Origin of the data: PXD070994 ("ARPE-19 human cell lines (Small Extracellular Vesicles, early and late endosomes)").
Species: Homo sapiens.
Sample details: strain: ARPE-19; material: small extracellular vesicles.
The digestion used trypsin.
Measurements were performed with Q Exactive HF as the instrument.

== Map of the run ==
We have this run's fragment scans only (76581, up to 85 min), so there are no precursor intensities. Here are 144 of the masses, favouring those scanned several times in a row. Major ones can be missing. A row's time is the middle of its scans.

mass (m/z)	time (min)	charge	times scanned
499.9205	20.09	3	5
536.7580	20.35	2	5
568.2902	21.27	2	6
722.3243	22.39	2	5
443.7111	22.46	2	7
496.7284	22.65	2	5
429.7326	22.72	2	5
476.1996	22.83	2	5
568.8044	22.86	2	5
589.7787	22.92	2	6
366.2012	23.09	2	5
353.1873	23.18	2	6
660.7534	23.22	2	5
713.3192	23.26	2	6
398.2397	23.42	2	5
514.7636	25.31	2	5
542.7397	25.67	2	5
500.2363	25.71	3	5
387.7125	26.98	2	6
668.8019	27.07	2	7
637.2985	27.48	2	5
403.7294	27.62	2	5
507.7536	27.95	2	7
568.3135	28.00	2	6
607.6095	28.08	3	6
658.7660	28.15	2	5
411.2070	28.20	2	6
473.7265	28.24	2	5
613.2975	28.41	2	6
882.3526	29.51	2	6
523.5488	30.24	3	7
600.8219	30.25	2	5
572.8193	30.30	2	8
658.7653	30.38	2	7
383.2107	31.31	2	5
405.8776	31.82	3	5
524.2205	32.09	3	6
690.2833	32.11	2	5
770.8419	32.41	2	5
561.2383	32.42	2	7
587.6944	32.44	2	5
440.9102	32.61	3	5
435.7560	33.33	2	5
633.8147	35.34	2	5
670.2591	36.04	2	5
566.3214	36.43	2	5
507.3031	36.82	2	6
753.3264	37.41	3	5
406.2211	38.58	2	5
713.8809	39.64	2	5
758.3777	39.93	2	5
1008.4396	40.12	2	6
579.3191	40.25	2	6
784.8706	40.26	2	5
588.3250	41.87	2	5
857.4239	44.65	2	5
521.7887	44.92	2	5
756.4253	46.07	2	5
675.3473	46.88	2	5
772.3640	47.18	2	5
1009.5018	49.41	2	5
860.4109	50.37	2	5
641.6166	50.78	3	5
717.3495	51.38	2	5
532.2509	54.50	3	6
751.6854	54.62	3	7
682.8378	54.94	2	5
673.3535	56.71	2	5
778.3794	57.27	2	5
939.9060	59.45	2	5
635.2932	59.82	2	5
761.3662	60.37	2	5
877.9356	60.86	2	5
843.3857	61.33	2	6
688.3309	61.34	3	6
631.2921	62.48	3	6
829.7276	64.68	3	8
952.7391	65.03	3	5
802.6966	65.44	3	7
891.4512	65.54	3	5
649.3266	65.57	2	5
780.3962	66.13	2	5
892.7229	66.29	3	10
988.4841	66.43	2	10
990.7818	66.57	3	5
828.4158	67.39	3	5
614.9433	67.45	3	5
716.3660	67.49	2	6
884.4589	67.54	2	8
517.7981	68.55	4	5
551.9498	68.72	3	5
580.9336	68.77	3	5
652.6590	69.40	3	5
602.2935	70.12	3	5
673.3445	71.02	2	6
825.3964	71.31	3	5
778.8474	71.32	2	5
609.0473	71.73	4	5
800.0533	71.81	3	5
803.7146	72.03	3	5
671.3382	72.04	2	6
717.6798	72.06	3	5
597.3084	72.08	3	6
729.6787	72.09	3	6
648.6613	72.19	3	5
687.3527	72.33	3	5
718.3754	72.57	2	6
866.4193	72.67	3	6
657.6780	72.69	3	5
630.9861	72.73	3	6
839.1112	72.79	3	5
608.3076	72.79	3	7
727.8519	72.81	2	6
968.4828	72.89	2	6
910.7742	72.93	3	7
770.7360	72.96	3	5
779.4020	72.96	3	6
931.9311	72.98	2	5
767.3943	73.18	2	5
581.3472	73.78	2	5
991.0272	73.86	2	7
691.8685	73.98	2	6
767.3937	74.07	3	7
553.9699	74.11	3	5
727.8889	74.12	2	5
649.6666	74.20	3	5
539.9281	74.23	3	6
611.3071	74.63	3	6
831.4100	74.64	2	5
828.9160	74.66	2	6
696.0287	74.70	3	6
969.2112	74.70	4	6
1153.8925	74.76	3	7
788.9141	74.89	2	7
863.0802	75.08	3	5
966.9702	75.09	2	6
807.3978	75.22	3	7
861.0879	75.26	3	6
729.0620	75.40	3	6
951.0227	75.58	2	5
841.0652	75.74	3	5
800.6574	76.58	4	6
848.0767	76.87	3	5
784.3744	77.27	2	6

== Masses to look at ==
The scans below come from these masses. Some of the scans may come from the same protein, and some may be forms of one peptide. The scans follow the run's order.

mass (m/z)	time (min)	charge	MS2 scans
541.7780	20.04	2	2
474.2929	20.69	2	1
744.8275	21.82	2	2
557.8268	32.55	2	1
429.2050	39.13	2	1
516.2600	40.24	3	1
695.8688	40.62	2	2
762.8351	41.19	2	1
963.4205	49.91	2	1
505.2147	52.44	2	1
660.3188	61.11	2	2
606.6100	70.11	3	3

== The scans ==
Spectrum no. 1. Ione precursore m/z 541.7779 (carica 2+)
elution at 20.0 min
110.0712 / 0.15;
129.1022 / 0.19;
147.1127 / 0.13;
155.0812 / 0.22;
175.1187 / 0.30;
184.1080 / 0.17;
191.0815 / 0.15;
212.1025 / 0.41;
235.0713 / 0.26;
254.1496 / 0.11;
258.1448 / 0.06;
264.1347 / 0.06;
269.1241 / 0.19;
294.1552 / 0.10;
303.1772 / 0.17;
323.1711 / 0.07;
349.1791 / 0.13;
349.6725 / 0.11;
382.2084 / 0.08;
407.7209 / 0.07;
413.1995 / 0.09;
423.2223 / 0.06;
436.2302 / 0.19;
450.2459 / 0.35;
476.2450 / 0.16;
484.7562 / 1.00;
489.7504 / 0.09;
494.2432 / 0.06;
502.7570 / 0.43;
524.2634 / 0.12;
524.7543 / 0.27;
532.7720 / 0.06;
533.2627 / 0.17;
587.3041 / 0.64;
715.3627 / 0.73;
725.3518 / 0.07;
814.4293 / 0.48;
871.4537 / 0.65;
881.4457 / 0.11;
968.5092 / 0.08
Hits:
- NPGVQHFQR - 99%
Protein: LHFPL tetraspan subfamily member 2 protein (LHFPL2, Q6ZUX7)
Annotated peaks:
| m/z | ion |
|---|---|
| 175.12 | y1 +R |
| 303.18 | y2 +Q |
| 450.25 | y3 +F |
| 587.30 | y4 +H |
| 294.16 | y4++ |
| 715.36 | y5 +Q |
| 814.43 | y6 +V |
| 407.72 | y6++ |
| 871.45 | y7 +G |
| 436.23 | y7++ |
| 968.51 | y8 +P |
| 484.76 | y8++ |
| 212.10 | b2 +NP |
| 269.12 | b3 +G |
| 349.67 | y5-NH3++ |
| 476.25 | y8-NH3++ |
| 184.11 | a2 |
| 532.77 | parent-H2O++ |
| 533.26 | parent-NH3++ |
| 155.08 | internal PG |
| 254.15 | internal PGV |
| 382.21 | internal PGVQ |
| 110.07 | immonium H |

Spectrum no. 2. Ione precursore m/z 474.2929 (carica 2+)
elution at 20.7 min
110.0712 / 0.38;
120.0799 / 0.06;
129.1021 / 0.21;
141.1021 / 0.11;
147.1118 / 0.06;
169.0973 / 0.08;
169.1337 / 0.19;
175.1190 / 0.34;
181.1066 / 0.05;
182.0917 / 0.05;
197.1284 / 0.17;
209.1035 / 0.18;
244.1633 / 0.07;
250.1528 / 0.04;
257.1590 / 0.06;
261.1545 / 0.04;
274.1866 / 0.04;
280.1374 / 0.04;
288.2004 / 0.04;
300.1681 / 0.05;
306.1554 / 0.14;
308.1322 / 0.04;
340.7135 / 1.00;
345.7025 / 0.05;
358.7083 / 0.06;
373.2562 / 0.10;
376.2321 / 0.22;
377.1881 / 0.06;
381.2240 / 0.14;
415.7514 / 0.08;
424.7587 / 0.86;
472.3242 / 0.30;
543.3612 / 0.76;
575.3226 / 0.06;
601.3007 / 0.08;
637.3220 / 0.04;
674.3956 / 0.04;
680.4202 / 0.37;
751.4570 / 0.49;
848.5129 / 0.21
Hits:
- VPAHAVVVR - 99%
Protein: Melanotransferrin (MELTF, P08582)
Annotated peaks:
| m/z | ion |
|---|---|
| 175.12 | y1 +R |
| 274.19 | y2 +V |
| 373.26 | y3 +V |
| 472.32 | y4 +V |
| 543.36 | y5 +A |
| 680.42 | y6 +H |
| 340.71 | y6++ |
| 751.46 | y7 +A |
| 376.23 | y7++ |
| 848.51 | y8 +P |
| 424.76 | y8++ |
| 197.13 | b2 +VP |
| 674.40 | b7 |
| 257.16 | y2-NH3 |
| 250.15 | b3-H2O |
| 169.13 | a2 |
| 141.10 | internal PA-CO |
| 169.10 | internal PA |
| 181.11 | internal AH-CO |
| 209.10 | internal AH |
| 306.16 | internal PAH |
| 110.07 | immonium H |

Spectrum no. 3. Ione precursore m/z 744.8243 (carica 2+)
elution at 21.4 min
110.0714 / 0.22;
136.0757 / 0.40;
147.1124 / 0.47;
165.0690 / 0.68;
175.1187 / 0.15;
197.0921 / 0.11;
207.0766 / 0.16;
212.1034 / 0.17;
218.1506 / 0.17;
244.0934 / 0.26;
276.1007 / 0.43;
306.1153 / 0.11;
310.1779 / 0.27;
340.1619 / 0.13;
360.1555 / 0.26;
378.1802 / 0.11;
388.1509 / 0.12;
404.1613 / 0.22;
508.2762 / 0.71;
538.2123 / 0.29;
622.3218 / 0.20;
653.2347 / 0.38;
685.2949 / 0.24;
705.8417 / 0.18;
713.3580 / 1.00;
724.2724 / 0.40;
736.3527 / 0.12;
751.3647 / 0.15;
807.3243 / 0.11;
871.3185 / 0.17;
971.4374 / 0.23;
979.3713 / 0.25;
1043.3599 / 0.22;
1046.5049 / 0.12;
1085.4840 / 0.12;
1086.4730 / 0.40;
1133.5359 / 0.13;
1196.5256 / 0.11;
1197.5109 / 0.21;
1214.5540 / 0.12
Hits:
- M[+15.9949]QQNGYENPTYK - 99%
Protein: Amyloid-beta precursor protein (APP, P05067)
Annotated peaks:
| m/z | ion |
|---|---|
| 147.11 | y1 +K |
| 310.18 | y2 +Y |
| 508.28 | y4 +PT |
| 622.32 | y5 +N |
| 751.36 | y6 +E |
| 971.44 | y8 +GY |
| 1085.48 | y9 +N |
| 276.10 | b2 +M[+15.9949]Q |
| 404.16 | b3 +Q |
| 1196.53 | y10-NH3 |
| 212.10 | b2-CH4SO |
| 340.16 | b3-CH4SO |
| 136.08 | immonium Y |

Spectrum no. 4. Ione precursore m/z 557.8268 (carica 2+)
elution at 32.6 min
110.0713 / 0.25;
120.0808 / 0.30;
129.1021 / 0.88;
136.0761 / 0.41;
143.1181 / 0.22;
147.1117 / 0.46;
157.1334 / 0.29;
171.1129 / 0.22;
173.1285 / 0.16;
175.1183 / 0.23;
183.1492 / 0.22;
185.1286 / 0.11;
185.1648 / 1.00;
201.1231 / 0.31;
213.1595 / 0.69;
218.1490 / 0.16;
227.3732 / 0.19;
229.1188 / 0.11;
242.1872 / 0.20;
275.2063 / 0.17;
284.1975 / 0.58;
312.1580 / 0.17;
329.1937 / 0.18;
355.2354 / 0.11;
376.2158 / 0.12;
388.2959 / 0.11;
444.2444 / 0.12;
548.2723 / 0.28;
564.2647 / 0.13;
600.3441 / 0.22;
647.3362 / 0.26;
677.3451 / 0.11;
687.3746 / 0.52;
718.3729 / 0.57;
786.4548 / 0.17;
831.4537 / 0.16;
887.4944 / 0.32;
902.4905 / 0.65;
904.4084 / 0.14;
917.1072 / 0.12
Hits:
- IVAIAVGDSAAK - 99%
Protein: Cell surface hyaluronidase CEMIP2 (CEMIP2, Q9UHN6)
Annotated peaks:
| m/z | ion |
|---|---|
| 147.11 | y1 +K |
| 218.15 | y2 +A |
| 376.22 | y4 +SA |
| 548.27 | y6 +GD |
| 647.34 | y7 +V |
| 718.37 | y8 +A |
| 831.45 | y9 +I |
| 902.49 | y10 +A |
| 213.16 | b2 +IV |
| 284.20 | b3 +A |
| 129.10 | y1-H2O |
| 201.12 | y2-NH3 |
| 185.16 | a2 |
| 143.12 | internal VA-CO |
| 157.13 | internal AI-CO |
| 171.11 | internal VA |
| 185.13 | internal AI |
| 355.24 | internal VAIA |

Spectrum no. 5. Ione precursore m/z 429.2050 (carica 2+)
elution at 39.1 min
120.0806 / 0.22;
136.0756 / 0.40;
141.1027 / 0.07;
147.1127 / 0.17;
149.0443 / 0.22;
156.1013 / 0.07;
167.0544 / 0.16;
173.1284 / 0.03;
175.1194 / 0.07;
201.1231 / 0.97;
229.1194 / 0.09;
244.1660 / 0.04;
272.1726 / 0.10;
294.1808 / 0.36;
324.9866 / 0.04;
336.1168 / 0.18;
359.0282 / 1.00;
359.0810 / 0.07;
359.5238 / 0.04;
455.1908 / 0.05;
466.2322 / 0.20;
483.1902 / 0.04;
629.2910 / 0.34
Hits:
- DLYGDFK - 70%
Protein: Neuronal membrane glycoprotein M6-a (GPM6A, P51674), if the peptide is right
Annotated peaks:
| m/z | ion |
|---|---|
| 147.11 | y1 +K |
| 294.18 | y2 +F |
| 466.23 | y4 +GD |
| 629.29 | y5 +Y |
| 229.12 | b2 +DL |
| 201.12 | a2 |
| 336.12 | internal YGD |
| 483.19 | internal YGDF |
| 120.08 | immonium F |
| 136.08 | immonium Y |

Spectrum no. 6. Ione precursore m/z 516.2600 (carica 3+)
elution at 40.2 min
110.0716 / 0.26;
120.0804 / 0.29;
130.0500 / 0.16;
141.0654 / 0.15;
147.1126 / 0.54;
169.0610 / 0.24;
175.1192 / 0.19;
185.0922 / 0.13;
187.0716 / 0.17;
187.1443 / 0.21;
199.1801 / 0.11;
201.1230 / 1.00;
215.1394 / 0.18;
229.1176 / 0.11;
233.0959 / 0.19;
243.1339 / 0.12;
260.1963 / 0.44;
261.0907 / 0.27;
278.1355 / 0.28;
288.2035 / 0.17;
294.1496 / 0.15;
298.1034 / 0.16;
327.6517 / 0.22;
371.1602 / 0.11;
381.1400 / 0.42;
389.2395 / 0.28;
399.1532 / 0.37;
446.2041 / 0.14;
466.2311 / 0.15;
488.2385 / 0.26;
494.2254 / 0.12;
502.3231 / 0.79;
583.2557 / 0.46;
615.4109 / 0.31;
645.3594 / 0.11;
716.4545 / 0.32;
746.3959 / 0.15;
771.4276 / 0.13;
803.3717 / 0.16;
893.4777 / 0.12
Hits:
- RDSSHAFTLDELR - 99%
Protein: Melanotransferrin (MELTF, P08582)
Annotated peaks:
| m/z | ion |
|---|---|
| 175.12 | y1 +R |
| 288.20 | y2 +L |
| 645.36 | y5 +LDE |
| 746.40 | y6 +T |
| 893.48 | y7 +F |
| 446.20 | b4 |
| 583.26 | b5 +H |
| 327.65 | b6++ +A |
| 110.07 | immonium H |
| 120.08 | immonium F |
Likely interfering peptide: EGETIIELK (2+, m/z 516.28): y1 147.11, b2 187.07, y2 260.20, y3 389.24, y4 502.32, y5 615.41, y6 716.45

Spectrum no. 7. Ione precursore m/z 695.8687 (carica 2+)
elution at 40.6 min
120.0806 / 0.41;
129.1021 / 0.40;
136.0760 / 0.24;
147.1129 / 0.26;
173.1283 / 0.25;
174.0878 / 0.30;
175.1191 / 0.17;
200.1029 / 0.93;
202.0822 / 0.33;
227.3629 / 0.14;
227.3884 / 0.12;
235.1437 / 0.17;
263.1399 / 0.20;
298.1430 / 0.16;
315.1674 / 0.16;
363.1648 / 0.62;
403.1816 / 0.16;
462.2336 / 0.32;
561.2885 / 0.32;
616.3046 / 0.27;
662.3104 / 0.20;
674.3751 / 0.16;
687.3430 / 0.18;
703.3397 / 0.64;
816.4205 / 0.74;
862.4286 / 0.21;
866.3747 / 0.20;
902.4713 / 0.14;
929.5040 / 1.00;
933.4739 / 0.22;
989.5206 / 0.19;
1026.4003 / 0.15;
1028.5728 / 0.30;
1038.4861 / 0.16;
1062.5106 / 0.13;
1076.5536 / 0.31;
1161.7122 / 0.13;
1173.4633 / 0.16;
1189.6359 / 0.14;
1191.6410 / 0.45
Hits:
- YQAVTAT[-18.0106]LEEKR - 50%
- YQAVT[-18.0106]ATLEEKR - 35%
The peaks do not settle the modification site.
Protein: Large ribosomal subunit protein uL13 (RPL13A, P40429) (or a close relative)
Annotated peaks (top candidate):
| m/z | ion |
|---|---|
| 175.12 | y1 +R |
| 674.38 | y5 |
| 929.50 | y8 +TAT[-18.0106] |
| 1028.57 | y9 +V |
| 363.16 | b3 +YQA |
| 462.23 | b4 +V |
| 616.30 | b6-H2O |
| 136.08 | immonium Y |

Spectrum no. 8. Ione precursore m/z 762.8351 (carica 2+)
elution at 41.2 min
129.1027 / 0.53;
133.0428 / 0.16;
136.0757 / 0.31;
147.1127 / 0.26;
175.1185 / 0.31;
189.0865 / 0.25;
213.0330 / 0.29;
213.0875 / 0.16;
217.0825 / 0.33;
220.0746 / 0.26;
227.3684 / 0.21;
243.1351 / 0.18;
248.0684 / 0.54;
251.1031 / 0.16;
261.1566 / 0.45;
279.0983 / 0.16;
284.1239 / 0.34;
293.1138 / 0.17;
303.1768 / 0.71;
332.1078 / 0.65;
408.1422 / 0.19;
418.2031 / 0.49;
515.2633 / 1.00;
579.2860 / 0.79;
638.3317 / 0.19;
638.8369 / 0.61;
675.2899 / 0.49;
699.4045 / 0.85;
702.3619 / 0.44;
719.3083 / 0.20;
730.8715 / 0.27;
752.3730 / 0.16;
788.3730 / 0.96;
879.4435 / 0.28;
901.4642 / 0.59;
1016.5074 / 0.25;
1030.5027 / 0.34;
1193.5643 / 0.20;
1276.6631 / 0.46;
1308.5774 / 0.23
Hits:
- SEDYELLC[+57.0215]PN[+0.9840]GAR - 98%
Protein: Melanotransferrin (MELTF, P08582)
Annotated peaks:
| m/z | ion |
|---|---|
| 175.12 | y1 +R |
| 303.18 | y3 +GA |
| 418.20 | y4 +N[+0.9840] |
| 515.26 | y5 +P |
| 675.29 | y6 +C[+57.0215] |
| 788.37 | y7 +L |
| 901.46 | y8 +L |
| 1030.50 | y9 +E |
| 1193.56 | y10 +Y |
| 1308.58 | y11 +D |
| 719.31 | y12++ +E |
| 217.08 | b2 +SE |
| 332.11 | b3 +D |
| 189.09 | a2 |
| 213.09 | internal PN[+0.9840] |
| 243.14 | internal EL |
| 251.10 | internal DY-CO |
| 279.10 | internal DY |
| 293.11 | internal YE |
| 408.14 | internal EDY |
| 133.04 | immonium C(cam) |
| 136.08 | immonium Y |

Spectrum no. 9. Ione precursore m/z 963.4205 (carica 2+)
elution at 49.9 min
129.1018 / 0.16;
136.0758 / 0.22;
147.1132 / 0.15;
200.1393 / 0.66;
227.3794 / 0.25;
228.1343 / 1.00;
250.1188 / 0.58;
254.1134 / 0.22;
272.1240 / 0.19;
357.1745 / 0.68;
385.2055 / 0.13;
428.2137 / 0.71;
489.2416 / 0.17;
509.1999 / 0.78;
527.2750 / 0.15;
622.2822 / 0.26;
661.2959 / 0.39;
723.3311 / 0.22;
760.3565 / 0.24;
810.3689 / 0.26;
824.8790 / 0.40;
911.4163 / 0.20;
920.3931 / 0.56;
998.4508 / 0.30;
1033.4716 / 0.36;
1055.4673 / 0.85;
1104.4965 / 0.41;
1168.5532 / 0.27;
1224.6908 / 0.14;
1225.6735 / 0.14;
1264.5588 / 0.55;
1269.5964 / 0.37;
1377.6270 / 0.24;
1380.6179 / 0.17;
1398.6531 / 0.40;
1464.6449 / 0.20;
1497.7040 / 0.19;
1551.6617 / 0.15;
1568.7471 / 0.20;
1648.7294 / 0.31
Hits:
- NYPSSLC[+57.0215]ALC[+57.0215]VGDEQGR - 90%
Protein: Melanotransferrin (MELTF, P08582)
Annotated peaks:
| m/z | ion |
|---|---|
| 489.24 | y4 |
| 661.30 | y6 +GD |
| 760.36 | y7 +V |
| 920.39 | y8 +C[+57.0215] |
| 1033.47 | y9 +L |
| 1104.50 | y10 +A |
| 1264.56 | y11 +C[+57.0215] |
| 1377.63 | y12 +L |
| 1464.64 | y13 +S |
| 1551.66 | y14 +S |
| 1648.73 | y15 +P |
| 824.88 | y15++ |
| 250.12 | a2 |
| 254.11 | internal PSS-H2O |
| 272.12 | internal PSS |
| 385.21 | internal PSSL |
| 136.08 | immonium Y |

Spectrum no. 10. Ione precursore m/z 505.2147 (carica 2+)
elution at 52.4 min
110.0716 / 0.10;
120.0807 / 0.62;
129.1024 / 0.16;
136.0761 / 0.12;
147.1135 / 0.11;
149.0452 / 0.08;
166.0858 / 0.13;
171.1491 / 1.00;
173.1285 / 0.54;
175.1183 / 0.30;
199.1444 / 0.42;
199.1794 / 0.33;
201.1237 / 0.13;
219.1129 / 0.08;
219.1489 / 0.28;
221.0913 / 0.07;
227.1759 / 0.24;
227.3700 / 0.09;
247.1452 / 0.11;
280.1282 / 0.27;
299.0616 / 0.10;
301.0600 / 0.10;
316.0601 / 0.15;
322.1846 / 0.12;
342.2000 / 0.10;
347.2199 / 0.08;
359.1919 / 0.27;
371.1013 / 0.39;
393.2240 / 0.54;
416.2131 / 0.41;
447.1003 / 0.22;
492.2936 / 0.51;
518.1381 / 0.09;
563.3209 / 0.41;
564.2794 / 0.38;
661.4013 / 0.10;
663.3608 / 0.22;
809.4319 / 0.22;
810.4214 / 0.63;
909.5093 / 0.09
Hits:
- C[+39.9949]GDMAVAFR - 70%
Protein: Melanotransferrin (MELTF, P08582), if the peptide is right
Annotated peaks:
| m/z | ion |
|---|---|
| 175.12 | y1 +R |
| 322.18 | y2 +F |
| 393.22 | y3 +A |
| 492.29 | y4 +V |
| 316.06 | b3 +C[+39.9949]GD |
| 447.10 | b4 +M |
| 518.14 | b5 +A |
| 120.08 | immonium F |

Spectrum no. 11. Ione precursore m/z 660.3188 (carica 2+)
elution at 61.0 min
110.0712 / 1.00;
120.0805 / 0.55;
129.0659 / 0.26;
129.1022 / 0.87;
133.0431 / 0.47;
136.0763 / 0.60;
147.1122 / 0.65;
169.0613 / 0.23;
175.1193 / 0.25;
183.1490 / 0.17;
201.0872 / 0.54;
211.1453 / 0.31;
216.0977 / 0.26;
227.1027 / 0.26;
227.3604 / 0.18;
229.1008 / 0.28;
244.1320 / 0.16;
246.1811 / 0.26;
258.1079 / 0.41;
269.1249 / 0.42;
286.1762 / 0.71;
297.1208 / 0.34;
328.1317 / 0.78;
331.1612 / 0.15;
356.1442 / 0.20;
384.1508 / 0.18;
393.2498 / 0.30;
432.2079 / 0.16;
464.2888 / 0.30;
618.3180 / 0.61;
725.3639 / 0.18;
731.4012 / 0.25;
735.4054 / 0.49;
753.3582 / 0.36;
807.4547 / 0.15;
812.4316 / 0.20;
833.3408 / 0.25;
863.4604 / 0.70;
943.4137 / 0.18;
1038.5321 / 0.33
Hits:
- C[+39.9949]LAEGAGDVAFVK - 70%
Protein: Melanotransferrin (MELTF, P08582), if the peptide is right
Annotated peaks:
| m/z | ion |
|---|---|
| 147.11 | y1 +K |
| 246.18 | y2 +V |
| 393.25 | y3 +F |
| 464.29 | y4 +A |
| 735.41 | y7 +GDV |
| 863.46 | y9 +GA |
| 328.13 | b3 +C[+39.9949]LA |
| 129.10 | y1-H2O |
| 229.10 | a2 |
| 258.11 | internal AEG |
| 120.08 | immonium F |

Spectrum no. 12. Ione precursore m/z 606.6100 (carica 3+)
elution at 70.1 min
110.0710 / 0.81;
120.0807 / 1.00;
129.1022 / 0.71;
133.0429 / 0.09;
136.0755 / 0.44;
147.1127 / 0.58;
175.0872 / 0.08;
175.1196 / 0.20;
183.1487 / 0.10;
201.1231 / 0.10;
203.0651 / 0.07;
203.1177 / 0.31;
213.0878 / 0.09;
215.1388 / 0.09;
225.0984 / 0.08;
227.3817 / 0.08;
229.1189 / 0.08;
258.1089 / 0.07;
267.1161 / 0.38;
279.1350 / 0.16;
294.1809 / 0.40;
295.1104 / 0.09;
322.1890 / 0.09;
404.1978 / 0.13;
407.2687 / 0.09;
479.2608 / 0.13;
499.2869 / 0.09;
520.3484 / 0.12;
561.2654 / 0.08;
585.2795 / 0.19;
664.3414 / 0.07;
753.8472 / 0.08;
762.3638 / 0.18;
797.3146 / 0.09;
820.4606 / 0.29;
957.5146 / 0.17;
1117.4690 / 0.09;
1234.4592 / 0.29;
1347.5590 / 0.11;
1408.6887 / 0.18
Hits:
- M[+15.9949]FDSSNYHGQDLLFK - 99%
Protein: Melanotransferrin (MELTF, P08582)
Annotated peaks:
| m/z | ion |
|---|---|
| 147.11 | y1 +K |
| 294.18 | y2 +F |
| 407.27 | y3 +L |
| 520.35 | y4 +L |
| 820.46 | y7 +GQD |
| 957.51 | y8 +H |
| 479.26 | y8++ |
| 1408.69 | y12 |
| 762.36 | y13++ +D |
| 295.11 | b2 +M[+15.9949]F |
| 129.10 | y1-H2O |
| 753.85 | y13-NH3++ |
| 797.31 | b7-CH4SO |
| 1347.56 | b12-CH4SO |
| 267.12 | a2 |
| 585.28 | parent-CH4SO+++ |
| 201.12 | internal DL-CO |
| 203.07 | internal DS |
| 229.12 | internal DL |
| 110.07 | immonium H |
| 120.08 | immonium F |
| 136.08 | immonium Y |

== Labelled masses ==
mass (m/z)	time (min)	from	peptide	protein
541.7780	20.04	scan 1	NPGVQHFQR	LHFPL2
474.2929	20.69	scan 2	VPAHAVVVR	MELTF
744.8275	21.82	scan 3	M[+15.9949]QQNGYENPTYK	APP
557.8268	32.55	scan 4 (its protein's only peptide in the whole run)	IVAIAVGDSAAK	CEMIP2 (rests on one peptide)
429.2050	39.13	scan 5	DLYGDFK (uncertain)	GPM6A, if the peptide is right
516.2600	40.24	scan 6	RDSSHAFTLDELR	MELTF
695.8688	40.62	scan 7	YQAVTAT[-18.0106]LEEKR (site uncertain)	RPL13A (or a close relative)
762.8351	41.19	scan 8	SEDYELLC[+57.0215]PN[+0.9840]GAR	MELTF
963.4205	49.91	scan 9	NYPSSLC[+57.0215]ALC[+57.0215]VGDEQGR	MELTF
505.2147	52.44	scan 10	C[+39.9949]GDMAVAFR (uncertain)	MELTF, if the peptide is right
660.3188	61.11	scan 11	C[+39.9949]LAEGAGDVAFVK (uncertain)	MELTF, if the peptide is right
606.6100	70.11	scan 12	M[+15.9949]FDSSNYHGQDLLFK	MELTF

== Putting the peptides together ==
- Scans 2, 6, 8, 9 and 12: 5 peptides of Melanotransferrin (MELTF, P08582). These scans cover residues 276-284, 459-471, 526-542, 596-608 and 660-674 of its 738 residues. Scans 10 and 11 may belong here too.